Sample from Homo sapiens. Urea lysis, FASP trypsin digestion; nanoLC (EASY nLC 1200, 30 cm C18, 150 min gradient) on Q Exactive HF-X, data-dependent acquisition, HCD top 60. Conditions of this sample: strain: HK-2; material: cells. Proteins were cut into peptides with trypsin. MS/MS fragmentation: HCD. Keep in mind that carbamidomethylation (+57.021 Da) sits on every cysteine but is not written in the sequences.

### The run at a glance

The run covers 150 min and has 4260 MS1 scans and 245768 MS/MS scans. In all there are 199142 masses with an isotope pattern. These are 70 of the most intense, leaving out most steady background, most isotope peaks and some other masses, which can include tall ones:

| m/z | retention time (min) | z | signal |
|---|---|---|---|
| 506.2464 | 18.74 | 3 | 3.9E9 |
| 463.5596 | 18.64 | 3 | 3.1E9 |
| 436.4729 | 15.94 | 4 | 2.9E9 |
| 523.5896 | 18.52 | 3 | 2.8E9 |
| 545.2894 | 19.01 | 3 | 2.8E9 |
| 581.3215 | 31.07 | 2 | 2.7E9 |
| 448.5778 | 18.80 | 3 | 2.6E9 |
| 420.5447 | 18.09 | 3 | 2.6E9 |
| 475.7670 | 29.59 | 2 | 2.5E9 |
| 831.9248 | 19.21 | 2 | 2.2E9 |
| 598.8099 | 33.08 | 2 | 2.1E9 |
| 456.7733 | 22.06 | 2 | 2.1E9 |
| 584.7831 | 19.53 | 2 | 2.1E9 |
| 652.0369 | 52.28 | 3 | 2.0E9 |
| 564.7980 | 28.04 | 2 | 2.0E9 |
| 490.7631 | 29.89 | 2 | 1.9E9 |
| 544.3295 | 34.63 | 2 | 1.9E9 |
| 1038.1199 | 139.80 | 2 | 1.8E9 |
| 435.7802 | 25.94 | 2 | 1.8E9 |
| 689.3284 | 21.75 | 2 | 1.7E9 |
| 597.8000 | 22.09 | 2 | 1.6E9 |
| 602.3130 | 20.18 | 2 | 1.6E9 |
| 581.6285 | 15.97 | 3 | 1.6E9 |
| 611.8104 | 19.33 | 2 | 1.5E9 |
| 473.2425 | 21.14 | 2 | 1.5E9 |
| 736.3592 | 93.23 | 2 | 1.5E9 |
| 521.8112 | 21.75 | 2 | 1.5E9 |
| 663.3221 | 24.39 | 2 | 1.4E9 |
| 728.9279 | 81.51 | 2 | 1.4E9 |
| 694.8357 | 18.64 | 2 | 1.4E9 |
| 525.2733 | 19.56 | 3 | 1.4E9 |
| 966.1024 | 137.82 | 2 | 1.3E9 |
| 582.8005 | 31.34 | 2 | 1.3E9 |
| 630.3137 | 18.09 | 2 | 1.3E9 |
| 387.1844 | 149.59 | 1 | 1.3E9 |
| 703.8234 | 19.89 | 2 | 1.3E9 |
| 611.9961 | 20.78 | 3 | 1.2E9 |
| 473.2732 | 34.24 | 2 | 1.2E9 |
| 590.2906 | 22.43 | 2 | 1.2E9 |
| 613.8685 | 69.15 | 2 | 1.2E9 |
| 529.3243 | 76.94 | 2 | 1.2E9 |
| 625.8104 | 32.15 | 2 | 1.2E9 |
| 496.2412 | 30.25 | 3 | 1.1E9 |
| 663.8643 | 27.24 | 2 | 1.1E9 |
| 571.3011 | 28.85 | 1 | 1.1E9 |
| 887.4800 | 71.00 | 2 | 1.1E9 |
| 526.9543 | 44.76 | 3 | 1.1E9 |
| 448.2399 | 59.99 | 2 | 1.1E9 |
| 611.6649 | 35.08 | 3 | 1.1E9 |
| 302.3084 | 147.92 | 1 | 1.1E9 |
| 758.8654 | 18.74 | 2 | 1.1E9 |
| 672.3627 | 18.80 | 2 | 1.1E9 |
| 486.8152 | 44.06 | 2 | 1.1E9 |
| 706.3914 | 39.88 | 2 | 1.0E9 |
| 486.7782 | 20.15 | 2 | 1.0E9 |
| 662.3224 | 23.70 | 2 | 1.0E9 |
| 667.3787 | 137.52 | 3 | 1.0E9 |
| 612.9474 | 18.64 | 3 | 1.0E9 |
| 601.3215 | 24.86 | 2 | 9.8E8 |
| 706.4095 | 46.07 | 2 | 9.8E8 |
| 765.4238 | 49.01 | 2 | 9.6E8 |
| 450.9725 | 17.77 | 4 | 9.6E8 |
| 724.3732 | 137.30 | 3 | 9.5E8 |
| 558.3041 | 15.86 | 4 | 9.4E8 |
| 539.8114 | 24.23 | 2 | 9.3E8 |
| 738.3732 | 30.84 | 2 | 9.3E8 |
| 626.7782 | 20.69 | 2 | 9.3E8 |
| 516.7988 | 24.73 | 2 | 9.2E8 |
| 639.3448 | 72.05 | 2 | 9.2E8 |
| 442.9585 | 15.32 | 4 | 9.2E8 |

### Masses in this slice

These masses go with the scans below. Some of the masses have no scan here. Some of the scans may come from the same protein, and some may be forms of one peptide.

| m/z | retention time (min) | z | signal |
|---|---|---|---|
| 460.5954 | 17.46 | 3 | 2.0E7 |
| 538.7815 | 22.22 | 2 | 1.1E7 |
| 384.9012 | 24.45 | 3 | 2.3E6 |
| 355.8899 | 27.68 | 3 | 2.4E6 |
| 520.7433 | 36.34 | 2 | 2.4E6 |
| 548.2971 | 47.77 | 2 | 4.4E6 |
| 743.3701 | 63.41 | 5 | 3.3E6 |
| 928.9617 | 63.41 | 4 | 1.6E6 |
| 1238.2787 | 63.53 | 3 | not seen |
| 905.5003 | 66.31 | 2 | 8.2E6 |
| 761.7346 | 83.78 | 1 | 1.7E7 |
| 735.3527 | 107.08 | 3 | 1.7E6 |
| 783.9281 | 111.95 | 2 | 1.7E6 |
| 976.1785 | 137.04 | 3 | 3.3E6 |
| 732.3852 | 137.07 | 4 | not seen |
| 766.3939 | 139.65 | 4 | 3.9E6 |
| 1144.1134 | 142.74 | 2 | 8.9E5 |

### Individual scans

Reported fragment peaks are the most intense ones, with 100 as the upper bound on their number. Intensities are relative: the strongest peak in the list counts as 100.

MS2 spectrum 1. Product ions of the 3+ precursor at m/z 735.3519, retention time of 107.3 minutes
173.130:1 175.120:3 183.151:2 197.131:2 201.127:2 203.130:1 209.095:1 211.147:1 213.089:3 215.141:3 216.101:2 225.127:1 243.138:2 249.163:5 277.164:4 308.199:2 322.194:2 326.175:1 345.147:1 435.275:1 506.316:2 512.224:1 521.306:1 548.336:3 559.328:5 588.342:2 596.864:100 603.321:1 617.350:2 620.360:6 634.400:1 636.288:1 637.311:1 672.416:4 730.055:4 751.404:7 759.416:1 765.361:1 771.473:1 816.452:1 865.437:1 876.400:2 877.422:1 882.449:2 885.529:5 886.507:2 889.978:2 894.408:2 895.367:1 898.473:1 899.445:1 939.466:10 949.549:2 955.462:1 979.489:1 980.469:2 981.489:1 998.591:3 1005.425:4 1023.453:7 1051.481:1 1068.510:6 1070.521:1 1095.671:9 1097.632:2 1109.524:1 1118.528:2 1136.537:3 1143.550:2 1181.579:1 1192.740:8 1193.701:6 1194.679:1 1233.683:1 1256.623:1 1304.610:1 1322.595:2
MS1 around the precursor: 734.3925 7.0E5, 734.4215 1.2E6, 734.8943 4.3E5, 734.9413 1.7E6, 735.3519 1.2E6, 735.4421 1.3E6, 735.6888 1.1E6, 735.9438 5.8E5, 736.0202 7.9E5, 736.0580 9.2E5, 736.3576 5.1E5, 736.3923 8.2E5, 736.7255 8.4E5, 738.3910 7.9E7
Identified fragments: y1 = 175.120, a2 = 215.141, b2-H2O = 225.127, b2 = 243.138, y2 = 322.194, y3 = 435.275, y4 = 506.316, b8²⁺ = 512.224, y5 = 620.360, b5 = 637.311, y6 = 751.404, b6 = 765.361, b7-H2O = 876.400, y7 = 882.449, b7 = 894.408, y8 = 939.466, b8 = 1023.453, y9-NH3 = 1051.481, y9 = 1068.510, b9-H2O = 1118.528, b9 = 1136.537, b11 = 1322.595
Match: ELQEHQEEIEGMMNALFR
Certainty: firm, 99%
Close rivals: none in contention
From: Cohesin subunit SA-3 (STAG3, Q9UJ98)

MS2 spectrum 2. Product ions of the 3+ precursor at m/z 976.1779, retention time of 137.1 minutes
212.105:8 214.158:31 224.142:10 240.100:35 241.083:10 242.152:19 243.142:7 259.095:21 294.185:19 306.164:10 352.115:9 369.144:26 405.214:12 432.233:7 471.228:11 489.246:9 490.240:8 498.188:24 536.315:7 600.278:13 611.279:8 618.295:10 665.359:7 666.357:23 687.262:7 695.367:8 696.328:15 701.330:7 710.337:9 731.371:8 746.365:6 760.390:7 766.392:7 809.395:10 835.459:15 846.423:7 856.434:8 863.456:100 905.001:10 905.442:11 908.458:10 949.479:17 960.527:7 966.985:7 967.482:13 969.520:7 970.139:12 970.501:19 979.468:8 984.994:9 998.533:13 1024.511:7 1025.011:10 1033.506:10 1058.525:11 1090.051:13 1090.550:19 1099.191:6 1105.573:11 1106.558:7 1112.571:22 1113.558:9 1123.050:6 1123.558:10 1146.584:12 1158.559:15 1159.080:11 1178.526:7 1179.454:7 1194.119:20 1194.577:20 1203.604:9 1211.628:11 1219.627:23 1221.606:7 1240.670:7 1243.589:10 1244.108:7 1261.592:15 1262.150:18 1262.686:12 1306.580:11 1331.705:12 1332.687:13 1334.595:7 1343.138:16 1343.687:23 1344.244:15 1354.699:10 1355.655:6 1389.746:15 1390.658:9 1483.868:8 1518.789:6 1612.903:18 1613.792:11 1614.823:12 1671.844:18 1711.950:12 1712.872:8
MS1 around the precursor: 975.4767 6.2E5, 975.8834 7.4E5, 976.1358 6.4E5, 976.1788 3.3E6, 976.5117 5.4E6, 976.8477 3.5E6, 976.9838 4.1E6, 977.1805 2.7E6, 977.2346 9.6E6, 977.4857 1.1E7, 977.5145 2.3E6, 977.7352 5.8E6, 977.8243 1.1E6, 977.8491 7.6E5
Identified fragments: a2 = 214.158, b2-H2O = 224.142, b2 = 242.152, y2 = 306.164, b3 = 405.214, y7²⁺ = 432.233, y5 = 695.367, b6-NH3 = 731.371, b13-H2O²⁺ = 760.390, y6 = 766.392, y7-NH3 = 846.423, y7 = 863.456, b17-H2O²⁺ = 966.985, b17-NH3²⁺ = 967.482, precursor-NH3³⁺ = 970.501, y18-H2O²⁺ = 1024.511, y18-NH3²⁺ = 1025.011, y18²⁺ = 1033.506, y19²⁺ = 1090.051, y19²⁺+i = 1090.550, y9 = 1105.573, y20²⁺ = 1146.584, y10 = 1219.627, y11 = 1332.687, y12 = 1389.746, y14 = 1614.823, y15 = 1671.844
Match: QLYTELLQEHGPQGLNELPAFIEMR
Certainty: firm, 99%
Close rivals: none in contention
From: Cohesin subunit SA-3 (STAG3, Q9UJ98)

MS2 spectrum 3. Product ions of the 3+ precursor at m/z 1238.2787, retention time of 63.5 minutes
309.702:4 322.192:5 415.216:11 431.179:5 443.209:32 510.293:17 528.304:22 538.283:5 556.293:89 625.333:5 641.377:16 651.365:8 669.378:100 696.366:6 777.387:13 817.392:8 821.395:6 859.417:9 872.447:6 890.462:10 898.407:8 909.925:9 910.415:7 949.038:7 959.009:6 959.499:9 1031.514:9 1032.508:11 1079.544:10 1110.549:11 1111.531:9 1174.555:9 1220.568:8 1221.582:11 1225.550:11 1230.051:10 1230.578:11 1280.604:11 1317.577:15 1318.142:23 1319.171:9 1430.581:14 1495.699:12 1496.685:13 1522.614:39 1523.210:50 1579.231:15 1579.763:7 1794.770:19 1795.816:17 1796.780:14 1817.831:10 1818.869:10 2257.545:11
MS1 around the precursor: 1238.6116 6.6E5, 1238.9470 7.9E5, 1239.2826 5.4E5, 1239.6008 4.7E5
Identified fragments: b4 = 443.209, y4 = 510.293, b5-H2O = 538.283, b5 = 556.293, a6 = 641.377, b6-H2O = 651.365, b6 = 669.378, y6 = 696.366, b16²⁺ = 817.392, y7 = 859.417, b20-NH3²⁺ = 1032.508, b10 = 1079.544, y23²⁺ = 1225.550, y12 = 1280.604, y14 = 1495.699, y30²⁺ = 1579.231, y17 = 1817.831
Match: SFAHLLPSPEPSPEGSYVGQHSQGLGGHYADSYLK
Certainty: good, 90%
Close rivals: none in contention
From: Isoform 2 of Ribonucleoprotein PTB-binding 1 (RAVER1, Q8IY67-2)

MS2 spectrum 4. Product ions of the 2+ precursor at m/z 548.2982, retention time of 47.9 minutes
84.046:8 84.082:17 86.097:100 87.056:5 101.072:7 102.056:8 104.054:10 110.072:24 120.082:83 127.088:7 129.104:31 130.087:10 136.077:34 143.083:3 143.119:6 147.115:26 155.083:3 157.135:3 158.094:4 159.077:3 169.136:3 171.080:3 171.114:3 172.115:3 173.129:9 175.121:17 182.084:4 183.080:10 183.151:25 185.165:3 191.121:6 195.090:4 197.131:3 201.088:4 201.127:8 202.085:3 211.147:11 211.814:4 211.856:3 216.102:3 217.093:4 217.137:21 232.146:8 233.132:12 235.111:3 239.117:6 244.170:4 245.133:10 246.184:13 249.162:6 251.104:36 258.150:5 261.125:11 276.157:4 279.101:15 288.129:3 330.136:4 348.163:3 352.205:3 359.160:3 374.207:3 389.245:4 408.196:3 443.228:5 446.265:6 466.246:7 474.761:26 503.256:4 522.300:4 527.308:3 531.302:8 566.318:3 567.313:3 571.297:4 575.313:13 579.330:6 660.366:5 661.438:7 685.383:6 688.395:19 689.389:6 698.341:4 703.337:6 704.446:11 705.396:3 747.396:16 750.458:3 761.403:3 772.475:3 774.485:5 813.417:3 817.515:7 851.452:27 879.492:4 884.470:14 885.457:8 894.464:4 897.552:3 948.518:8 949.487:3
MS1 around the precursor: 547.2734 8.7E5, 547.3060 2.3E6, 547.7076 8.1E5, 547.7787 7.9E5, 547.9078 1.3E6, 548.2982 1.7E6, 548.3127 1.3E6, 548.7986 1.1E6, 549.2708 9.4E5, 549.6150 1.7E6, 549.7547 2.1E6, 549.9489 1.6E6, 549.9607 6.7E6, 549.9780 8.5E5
Identified fragments: immonium E-H2O = 84.046, immonium K-NH3 = 84.082, immonium L/I = 86.097, immonium E = 102.056, immonium F = 120.082, y1-H2O = 129.104, y1-NH3 = 130.087, immonium Y = 136.077, y1 = 147.115, internal EA-H2O = 183.080, internal EA = 201.088, a2 = 217.137, internal PY-CO = 233.132, b2 = 245.133, y2 = 246.184, internal PY = 261.125, internal EAE = 330.136, b3 = 408.196, y4 = 446.265, y8-NH3²⁺ = 466.246, y8²⁺ = 474.761, internal PYIE = 503.256, y5 = 575.313, y6 = 688.395, internal PYIEAE = 703.337, y7 = 851.452, y8 = 948.518, b8 = 949.487
Match: FPYIEAEVK
Certainty: firm, 99%
Close rivals: none in contention
From: Glycerol-3-phosphate dehydrogenase, mitochondrial (GPD2, P43304)

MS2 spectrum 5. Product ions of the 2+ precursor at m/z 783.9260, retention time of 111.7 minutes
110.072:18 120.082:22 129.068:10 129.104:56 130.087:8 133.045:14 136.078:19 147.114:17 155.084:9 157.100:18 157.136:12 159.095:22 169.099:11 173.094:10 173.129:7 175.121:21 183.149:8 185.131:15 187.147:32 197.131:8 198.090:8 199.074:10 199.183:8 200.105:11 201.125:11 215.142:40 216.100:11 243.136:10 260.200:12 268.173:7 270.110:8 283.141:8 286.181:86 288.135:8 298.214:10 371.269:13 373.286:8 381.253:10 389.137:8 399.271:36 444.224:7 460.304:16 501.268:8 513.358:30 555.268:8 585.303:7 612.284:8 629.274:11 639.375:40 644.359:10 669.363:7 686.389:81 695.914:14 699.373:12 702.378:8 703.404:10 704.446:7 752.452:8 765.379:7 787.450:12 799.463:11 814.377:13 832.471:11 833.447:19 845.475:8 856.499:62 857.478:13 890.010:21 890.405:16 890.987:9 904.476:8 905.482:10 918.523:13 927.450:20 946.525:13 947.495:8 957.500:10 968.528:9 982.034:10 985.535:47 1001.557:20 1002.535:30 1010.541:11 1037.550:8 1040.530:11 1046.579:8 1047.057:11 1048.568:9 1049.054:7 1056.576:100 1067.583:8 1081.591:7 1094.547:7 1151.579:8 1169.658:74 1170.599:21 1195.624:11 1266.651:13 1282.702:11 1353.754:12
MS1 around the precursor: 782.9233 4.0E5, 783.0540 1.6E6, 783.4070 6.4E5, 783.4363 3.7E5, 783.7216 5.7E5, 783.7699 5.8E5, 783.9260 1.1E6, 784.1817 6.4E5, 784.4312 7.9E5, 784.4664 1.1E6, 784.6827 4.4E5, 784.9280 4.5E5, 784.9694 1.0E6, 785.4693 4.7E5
Identified fragments: b2 = 129.068, y1-H2O = 129.104, y1-NH3 = 130.087, immonium Y = 136.078, y1 = 147.114, b3 = 200.105, y2 = 260.200, b4-H2O = 283.141, y3 = 373.286, y4 = 460.304, y8 = 918.523, y9 = 1081.591, y10 = 1195.624, y11 = 1266.651
Match: GAATANYMEVVSLLK
Certainty: fair, 80%
Close rivals: none in contention
From: Glycerol-3-phosphate dehydrogenase, mitochondrial (GPD2, P43304), if the peptide is right

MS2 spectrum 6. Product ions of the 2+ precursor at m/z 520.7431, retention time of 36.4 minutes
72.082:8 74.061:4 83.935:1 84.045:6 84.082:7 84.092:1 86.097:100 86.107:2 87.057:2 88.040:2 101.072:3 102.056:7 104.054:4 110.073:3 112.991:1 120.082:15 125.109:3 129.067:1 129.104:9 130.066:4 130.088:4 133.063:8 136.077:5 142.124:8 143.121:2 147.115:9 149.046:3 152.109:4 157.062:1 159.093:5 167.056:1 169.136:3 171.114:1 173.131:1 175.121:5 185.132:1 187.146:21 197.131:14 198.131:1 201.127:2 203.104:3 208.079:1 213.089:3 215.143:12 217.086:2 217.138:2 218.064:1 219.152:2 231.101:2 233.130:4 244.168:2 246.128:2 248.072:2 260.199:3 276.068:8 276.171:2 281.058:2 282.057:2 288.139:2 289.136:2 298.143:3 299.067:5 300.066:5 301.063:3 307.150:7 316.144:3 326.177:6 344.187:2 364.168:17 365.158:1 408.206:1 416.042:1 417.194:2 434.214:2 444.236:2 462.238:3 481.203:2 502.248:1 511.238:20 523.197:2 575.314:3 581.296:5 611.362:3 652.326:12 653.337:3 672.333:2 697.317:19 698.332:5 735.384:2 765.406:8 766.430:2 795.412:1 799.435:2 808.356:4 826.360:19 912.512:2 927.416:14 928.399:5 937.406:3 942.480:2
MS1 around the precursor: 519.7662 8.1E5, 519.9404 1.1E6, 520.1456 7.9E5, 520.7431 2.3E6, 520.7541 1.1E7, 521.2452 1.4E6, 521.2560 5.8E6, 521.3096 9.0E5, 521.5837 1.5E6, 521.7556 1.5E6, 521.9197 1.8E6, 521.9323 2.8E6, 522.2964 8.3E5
Identified fragments: immonium Q-NH3 = 84.045, immonium L/I = 86.097, a1 = 88.040, immonium Q = 101.072, immonium M = 104.054, immonium F = 120.082, y1 = 175.121, a2 = 248.072, b2 = 276.068, y2-NH3 = 289.136, y3-NH3 = 417.194, y3 = 434.214, y4 = 581.296, y5 = 652.326, y6 = 765.406
Match: DCLAFQMR
Certainty: fair, 70%
Close rivals: none in contention
From: ADP-ribosylation factor-like protein 6-interacting protein 4 (ARL6IP4, Q66PJ3), if the peptide is right

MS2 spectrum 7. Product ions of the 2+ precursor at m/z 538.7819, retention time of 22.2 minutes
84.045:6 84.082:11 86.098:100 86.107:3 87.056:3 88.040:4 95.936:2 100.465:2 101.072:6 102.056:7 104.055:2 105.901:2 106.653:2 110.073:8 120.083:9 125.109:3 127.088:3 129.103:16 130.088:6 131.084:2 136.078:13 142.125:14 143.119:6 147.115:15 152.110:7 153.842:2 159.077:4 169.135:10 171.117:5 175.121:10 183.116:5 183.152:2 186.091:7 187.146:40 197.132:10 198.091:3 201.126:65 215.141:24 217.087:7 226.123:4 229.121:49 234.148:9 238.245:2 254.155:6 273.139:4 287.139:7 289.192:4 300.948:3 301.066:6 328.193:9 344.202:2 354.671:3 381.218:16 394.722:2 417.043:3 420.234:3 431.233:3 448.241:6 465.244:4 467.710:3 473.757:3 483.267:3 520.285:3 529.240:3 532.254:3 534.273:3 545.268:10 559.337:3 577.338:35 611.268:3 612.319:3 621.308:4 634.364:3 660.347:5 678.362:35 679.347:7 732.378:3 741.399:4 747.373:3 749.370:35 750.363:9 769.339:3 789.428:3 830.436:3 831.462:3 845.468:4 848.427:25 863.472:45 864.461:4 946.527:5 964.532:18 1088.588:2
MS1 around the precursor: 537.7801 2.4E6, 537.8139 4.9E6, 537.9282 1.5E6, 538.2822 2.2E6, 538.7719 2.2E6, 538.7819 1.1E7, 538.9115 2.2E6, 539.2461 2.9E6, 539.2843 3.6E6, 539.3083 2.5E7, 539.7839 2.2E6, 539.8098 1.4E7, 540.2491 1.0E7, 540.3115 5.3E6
Identified fragments: immonium K-NH3 = 84.082, immonium L/I = 86.098, immonium N = 87.056, a1 = 88.040, y1-H2O = 129.103, y1-NH3 = 130.088, y1 = 147.115, a2 = 201.126, b2 = 229.121, b3 = 328.193, b4-H2O = 381.218, y3 = 420.234, y4 = 534.273, y5 = 621.308, y7 = 749.370, y8-H2O = 830.436, y8 = 848.427
Match: DLVAGSNCLK
Certainty: firm, 99%
Close rivals: none in contention
From: Glycerol-3-phosphate dehydrogenase, mitochondrial (GPD2, P43304)

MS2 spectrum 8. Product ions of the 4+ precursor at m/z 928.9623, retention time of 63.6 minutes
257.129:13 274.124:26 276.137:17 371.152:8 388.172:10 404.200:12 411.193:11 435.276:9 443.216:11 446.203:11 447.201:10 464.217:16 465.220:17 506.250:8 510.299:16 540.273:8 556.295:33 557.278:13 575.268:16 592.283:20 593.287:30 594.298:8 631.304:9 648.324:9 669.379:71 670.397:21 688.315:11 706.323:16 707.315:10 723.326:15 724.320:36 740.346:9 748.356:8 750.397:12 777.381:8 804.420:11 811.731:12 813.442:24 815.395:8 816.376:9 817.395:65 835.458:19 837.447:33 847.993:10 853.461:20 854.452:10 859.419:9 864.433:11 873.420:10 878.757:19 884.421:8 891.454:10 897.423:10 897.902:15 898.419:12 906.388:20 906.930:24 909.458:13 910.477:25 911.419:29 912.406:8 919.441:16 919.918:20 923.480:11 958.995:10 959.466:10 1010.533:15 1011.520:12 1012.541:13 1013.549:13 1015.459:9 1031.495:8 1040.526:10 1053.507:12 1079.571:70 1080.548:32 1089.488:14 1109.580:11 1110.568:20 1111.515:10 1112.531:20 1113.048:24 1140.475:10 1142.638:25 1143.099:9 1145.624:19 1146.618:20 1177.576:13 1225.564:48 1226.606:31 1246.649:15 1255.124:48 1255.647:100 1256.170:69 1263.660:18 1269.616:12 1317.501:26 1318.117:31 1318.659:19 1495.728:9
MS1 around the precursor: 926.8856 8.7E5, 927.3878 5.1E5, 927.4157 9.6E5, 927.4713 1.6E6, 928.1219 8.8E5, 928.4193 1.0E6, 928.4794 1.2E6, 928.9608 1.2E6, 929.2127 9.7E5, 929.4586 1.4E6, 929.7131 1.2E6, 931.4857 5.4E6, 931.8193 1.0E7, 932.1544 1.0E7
Same neutral mass as scan 3, in a different charge state and at about the same time. The peaks in common include scan 3's b5, b6, b16²⁺, y4, y7, y14 and y23²⁺.
Identified fragments: internal PSPE = 411.193, internal AHLL = 435.276, y4 = 510.299, b10²⁺ = 540.273, b5 = 556.295, b6 = 669.379, y14²⁺ = 748.356, b23³⁺ = 811.731, b16²⁺ = 817.395, b8-H2O = 835.458, b8 = 853.461, y7 = 859.419, y25³⁺ = 878.757, y29³⁺ = 1015.459, y19-H2O²⁺ = 1031.495, y9 = 1053.507, b10 = 1079.571, y21²⁺ = 1112.531, y23²⁺ = 1225.564, b12 = 1263.660, y14 = 1495.728
Match: SFAHLLPSPEPSPEGSYVGQHSQGLGGHYADSYLK
Certainty: good, 90%
Close rivals: none in contention
From: Isoform 2 of Ribonucleoprotein PTB-binding 1 (RAVER1, Q8IY67-2)

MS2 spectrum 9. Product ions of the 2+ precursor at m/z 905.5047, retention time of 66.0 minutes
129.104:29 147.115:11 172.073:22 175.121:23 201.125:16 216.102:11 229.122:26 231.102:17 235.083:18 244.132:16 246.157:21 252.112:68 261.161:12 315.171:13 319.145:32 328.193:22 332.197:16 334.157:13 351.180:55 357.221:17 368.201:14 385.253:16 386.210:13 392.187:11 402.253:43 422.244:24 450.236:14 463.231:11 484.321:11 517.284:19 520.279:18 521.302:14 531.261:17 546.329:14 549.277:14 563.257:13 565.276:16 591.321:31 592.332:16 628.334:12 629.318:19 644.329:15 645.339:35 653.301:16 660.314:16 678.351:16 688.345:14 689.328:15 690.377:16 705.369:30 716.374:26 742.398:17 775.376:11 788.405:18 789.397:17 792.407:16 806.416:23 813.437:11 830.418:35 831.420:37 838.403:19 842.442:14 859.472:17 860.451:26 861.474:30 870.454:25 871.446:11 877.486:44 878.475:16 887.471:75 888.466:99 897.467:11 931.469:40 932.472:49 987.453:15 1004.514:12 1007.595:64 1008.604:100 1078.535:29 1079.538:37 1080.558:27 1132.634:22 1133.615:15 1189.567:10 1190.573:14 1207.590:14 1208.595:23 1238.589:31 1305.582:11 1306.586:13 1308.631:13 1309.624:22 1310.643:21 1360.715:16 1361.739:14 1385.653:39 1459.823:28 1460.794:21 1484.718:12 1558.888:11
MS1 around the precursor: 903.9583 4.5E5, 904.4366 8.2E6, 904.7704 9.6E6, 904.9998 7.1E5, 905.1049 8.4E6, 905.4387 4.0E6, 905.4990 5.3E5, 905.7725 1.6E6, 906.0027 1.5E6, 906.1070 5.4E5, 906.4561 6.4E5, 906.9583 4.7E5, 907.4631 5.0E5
Identified fragments: y1-H2O = 129.104, y1 = 147.115, b2-NH3 = 235.083, y3-NH3 = 244.132, b2 = 252.112, y3 = 261.161, y4-NH3 = 315.171, y4 = 332.197, b3-NH3 = 334.157, b3 = 351.180, y6 = 546.329, b5 = 565.276, y12 = 1132.634, y15 = 1459.823, b14-H2O = 1460.794, y16 = 1558.888
Match: NHVVDISESGLITIAGGK
Certainty: good, 90%
Close rivals: none in contention
From: Glycerol-3-phosphate dehydrogenase, mitochondrial (GPD2, P43304)

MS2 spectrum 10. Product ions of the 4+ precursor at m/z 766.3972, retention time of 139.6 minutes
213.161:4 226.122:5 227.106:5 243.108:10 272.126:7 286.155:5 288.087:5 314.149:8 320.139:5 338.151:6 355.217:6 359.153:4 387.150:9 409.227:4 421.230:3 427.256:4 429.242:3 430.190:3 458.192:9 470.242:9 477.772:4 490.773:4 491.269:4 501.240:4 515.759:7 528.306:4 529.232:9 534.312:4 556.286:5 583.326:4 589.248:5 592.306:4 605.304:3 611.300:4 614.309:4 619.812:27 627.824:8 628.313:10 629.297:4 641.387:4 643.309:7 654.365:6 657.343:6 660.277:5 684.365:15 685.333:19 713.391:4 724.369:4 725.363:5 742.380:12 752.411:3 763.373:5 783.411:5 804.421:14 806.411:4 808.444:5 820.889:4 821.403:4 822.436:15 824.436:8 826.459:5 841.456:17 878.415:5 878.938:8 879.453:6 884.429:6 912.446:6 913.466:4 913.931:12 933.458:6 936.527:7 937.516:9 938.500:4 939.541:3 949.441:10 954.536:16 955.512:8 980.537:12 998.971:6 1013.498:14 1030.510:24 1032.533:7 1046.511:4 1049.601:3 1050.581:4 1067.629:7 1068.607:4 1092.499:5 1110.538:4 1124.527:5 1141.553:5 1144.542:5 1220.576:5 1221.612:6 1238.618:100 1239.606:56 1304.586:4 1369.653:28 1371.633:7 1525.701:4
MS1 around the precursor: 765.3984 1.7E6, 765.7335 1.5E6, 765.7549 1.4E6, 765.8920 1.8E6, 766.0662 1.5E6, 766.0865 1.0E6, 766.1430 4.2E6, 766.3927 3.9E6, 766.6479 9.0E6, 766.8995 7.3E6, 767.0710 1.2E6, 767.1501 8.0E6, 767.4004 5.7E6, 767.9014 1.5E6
Identified fragments: b3-H2O = 320.139, b3 = 338.151, y3 = 409.227, y8²⁺ = 515.759, y4 = 556.286, b12²⁺ = 592.306, b6 = 605.304, b13²⁺ = 627.824, y5 = 657.343, b14²⁺ = 684.365, y6 = 804.421, b16²⁺ = 822.436, y7 = 933.458, y8-NH3 = 1013.498, y8 = 1030.510, y9 = 1144.542, y10 = 1304.586
Match: HAEPAVLEAGAHALYLLCNPEFTFFSR isolated at M+2
Certainty: firm, 99%
Close rivals: none in contention
From: Cohesin subunit SA-3 (STAG3, Q9UJ98)

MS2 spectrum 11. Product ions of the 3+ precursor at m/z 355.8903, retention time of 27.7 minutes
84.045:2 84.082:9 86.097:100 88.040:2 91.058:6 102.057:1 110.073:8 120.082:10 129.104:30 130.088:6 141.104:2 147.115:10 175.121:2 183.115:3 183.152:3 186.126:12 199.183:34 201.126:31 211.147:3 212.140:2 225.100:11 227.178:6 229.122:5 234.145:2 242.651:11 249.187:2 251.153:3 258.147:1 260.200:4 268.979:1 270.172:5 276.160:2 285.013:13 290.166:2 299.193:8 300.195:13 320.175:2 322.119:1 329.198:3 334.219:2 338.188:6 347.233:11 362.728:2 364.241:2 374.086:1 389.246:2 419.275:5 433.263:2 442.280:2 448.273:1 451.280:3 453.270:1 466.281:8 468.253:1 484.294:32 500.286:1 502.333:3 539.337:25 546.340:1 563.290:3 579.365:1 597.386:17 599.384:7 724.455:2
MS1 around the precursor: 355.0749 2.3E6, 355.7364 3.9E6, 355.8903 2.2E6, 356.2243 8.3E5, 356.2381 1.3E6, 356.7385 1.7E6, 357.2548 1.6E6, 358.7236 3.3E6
Identified fragments: immonium K-NH3 = 84.082, immonium L/I = 86.097, a1 = 88.040, y1 = 175.121, a2 = 201.126, b2 = 229.122, y5²⁺ = 270.172, y3 = 329.198, y6²⁺ = 334.219, y7²⁺ = 362.728, y8²⁺ = 419.275, y4 = 442.280, y5 = 539.337, y7 = 724.455
Match: DLLGKPLGPR
Certainty: good, 95%
Close rivals: none in contention
From: Isoform 2 of Ribonucleoprotein PTB-binding 1 (RAVER1, Q8IY67-2) (or a close relative)

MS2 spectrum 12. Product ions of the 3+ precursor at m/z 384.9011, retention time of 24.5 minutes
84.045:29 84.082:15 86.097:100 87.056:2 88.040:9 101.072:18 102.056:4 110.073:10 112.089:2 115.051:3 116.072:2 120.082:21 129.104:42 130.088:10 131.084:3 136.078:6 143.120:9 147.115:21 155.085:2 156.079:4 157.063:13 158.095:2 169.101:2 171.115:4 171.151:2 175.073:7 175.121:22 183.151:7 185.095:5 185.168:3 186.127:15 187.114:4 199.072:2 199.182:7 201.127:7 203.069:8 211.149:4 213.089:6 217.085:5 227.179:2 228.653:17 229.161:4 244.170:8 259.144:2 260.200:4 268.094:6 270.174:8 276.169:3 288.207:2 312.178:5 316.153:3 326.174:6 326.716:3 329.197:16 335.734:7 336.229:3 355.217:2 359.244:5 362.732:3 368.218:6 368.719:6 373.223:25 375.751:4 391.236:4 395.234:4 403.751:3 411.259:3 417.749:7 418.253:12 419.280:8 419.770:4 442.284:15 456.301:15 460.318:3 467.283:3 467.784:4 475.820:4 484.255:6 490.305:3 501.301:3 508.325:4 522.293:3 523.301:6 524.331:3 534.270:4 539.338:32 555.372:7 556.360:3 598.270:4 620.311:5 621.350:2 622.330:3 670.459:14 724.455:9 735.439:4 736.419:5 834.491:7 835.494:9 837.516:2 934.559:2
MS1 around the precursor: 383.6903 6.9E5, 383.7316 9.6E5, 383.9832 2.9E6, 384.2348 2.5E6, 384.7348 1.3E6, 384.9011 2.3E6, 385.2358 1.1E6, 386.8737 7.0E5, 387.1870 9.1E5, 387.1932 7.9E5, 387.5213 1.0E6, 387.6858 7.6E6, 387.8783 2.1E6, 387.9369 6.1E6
Relative to scan 11, this peptide measures about 87.03 Da heavier. The peaks in common include scan 11's y1, y3, y4, y5, y5²⁺, y7, y7²⁺ and y8²⁺. Moved by the same mass: scan 11's b2 to 316.153 (b3 here).
Identified fragments: immonium K-NH3 = 84.082, immonium L/I = 86.097, immonium D = 88.040, immonium R-NH3 = 112.089, y1-NH3 = 158.095, a2 = 175.073, y1 = 175.121, b2 = 203.069, y5²⁺ = 270.174, b3 = 316.153, y3 = 329.197, y7²⁺ = 362.732, b8-H2O²⁺ = 403.751, y8²⁺ = 419.280, y4 = 442.284, y9²⁺ = 475.820, y10-H2O²⁺ = 524.331, y5 = 539.338, y7 = 724.455
Match: SDLLGKPLGPR
Certainty: firm, 99%
Close rivals: none in contention
From: Isoform 2 of Ribonucleoprotein PTB-binding 1 (RAVER1, Q8IY67-2) (or a close relative)

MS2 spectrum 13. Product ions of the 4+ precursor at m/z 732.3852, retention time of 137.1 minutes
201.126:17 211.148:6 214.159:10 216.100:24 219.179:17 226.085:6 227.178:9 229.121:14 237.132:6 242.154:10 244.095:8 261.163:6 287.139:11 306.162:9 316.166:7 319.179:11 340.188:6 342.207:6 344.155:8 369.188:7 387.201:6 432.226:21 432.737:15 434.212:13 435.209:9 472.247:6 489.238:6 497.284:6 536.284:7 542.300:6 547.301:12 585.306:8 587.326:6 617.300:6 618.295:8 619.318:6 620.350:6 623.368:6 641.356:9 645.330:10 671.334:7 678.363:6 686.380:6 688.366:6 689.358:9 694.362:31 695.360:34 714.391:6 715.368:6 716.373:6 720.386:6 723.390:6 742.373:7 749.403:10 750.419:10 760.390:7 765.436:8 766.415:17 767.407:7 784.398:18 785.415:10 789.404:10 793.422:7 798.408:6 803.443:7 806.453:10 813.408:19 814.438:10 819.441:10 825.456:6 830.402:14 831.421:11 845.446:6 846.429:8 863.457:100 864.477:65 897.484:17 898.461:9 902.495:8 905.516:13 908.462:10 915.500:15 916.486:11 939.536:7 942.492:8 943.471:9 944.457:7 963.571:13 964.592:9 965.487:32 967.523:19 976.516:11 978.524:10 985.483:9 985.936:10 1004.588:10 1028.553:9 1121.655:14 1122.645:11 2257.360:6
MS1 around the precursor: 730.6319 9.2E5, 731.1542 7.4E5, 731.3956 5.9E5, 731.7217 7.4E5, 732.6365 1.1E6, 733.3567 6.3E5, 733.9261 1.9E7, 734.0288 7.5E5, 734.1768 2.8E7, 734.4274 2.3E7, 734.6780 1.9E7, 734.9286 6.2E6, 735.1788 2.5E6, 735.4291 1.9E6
Same neutral mass as scan 2, in a different charge state and at about the same time. Recurring here: that scan's b2, y2, y5, y7 and y7²⁺.
Identified fragments: a2 = 214.159, b2 = 242.154, y2 = 306.162, internal PAF = 316.166, internal ELP = 340.188, b3-H2O = 387.201, y7²⁺ = 432.226, y3 = 435.209, b4-NH3 = 489.238, b5-H2O = 617.300, b5-NH3 = 618.295, b10-H2O²⁺ = 619.318, y18³⁺ = 689.358, y5 = 695.360, b13-H2O²⁺ = 760.390, b14-NH3²⁺ = 789.404, y7-H2O = 845.446, y7-NH3 = 846.429, y7 = 863.457, y8 = 976.516
Match: QLYTELLQEHGPQGLNELPAFIEMR
Certainty: good, 90%
Close rivals: none in contention
From: Cohesin subunit SA-3 (STAG3, Q9UJ98)

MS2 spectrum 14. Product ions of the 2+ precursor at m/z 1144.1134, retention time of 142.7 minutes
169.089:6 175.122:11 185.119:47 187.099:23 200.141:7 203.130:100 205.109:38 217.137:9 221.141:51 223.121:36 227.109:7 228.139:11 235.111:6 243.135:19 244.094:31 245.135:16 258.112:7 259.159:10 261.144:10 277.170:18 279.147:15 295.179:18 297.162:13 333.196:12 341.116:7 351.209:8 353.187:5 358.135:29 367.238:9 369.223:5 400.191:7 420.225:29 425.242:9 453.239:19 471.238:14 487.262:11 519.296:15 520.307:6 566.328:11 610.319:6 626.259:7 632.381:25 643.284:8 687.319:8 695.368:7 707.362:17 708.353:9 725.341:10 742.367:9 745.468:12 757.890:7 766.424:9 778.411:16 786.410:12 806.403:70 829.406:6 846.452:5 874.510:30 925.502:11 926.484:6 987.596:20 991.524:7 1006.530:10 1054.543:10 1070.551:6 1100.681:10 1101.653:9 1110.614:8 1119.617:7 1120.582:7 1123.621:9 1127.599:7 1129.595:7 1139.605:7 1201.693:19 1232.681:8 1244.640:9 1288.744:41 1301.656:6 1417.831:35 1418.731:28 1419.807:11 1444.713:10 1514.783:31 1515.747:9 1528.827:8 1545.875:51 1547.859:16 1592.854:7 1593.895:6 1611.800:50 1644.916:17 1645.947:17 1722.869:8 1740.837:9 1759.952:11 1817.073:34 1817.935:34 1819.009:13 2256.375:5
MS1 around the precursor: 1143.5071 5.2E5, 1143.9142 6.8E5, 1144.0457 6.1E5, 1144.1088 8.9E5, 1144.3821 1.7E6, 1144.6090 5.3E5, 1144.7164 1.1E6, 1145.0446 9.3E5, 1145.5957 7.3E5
Identified fragments: y1 = 175.122, b2 = 244.094, y3 = 333.196, b3-NH3 = 341.116, b3 = 358.135, y4 = 420.225, y5 = 519.296, b6-NH3 = 626.259, y6 = 632.381, b6 = 643.284, y7 = 745.468, y8 = 874.510, y9 = 987.596, y10 = 1100.681, y12 = 1288.744, y13 = 1417.831, y14-NH3 = 1528.827, y14 = 1545.875, y15 = 1644.916, y16 = 1759.952
Match: DQNLGDVQESTLIEILVSSAR
Certainty: firm, 99%
Close rivals: none in contention
From: Cohesin subunit SA-3 (STAG3, Q9UJ98)

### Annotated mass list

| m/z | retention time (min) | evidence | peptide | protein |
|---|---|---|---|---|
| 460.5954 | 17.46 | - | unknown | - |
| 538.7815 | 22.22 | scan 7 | DLVAGSNCLK | GPD2 |
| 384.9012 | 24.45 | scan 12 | SDLLGKPLGPR | RAVER1 (or a close relative) |
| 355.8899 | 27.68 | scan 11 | DLLGKPLGPR | RAVER1 (or a close relative) |
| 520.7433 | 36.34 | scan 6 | DCLAFQMR (uncertain) | ARL6IP4, if the peptide is right |
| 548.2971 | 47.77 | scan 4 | FPYIEAEVK | GPD2 |
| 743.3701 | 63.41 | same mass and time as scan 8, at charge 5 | SFAHLLPSPEPSPEGSYVGQHSQGLGGHYADSYLK | RAVER1 |
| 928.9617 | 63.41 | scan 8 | SFAHLLPSPEPSPEGSYVGQHSQGLGGHYADSYLK | RAVER1 |
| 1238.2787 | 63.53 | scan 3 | SFAHLLPSPEPSPEGSYVGQHSQGLGGHYADSYLK | RAVER1 |
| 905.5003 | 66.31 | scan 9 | NHVVDISESGLITIAGGK | GPD2 |
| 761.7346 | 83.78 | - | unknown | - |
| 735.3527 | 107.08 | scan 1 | ELQEHQEEIEGMMNALFR | STAG3 |
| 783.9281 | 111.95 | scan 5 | GAATANYMEVVSLLK (uncertain) | GPD2, if the peptide is right |
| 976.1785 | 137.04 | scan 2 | QLYTELLQEHGPQGLNELPAFIEMR | STAG3 |
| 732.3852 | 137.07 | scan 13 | QLYTELLQEHGPQGLNELPAFIEMR | STAG3 |
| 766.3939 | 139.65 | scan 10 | HAEPAVLEAGAHALYLLCNPEFTFFSR isolated at M+2 | STAG3 |
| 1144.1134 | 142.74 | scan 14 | DQNLGDVQESTLIEILVSSAR | STAG3 |

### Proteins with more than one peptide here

- Scans 1, 2, 10, 13 and 14: 4 peptides of Cohesin subunit SA-3 (STAG3, Q9UJ98). These scans cover residues 289-306, 523-543, 636-662 and 934-958 of its 1225 residues.
- Scans 3, 8, 11 and 12: 3 peptides of Isoform 2 of Ribonucleoprotein PTB-binding 1 (RAVER1, Q8IY67-2). These scans cover residues 191-201 and 700-734 of its 739 residues. 2 of the peptides could also come from a close relative.
- Scans 4, 7 and 9: 3 peptides of Glycerol-3-phosphate dehydrogenase, mitochondrial (GPD2, P43304). These scans cover residues 181-190, 419-436 and 530-538 of its 727 residues. Scan 5 may belong here too.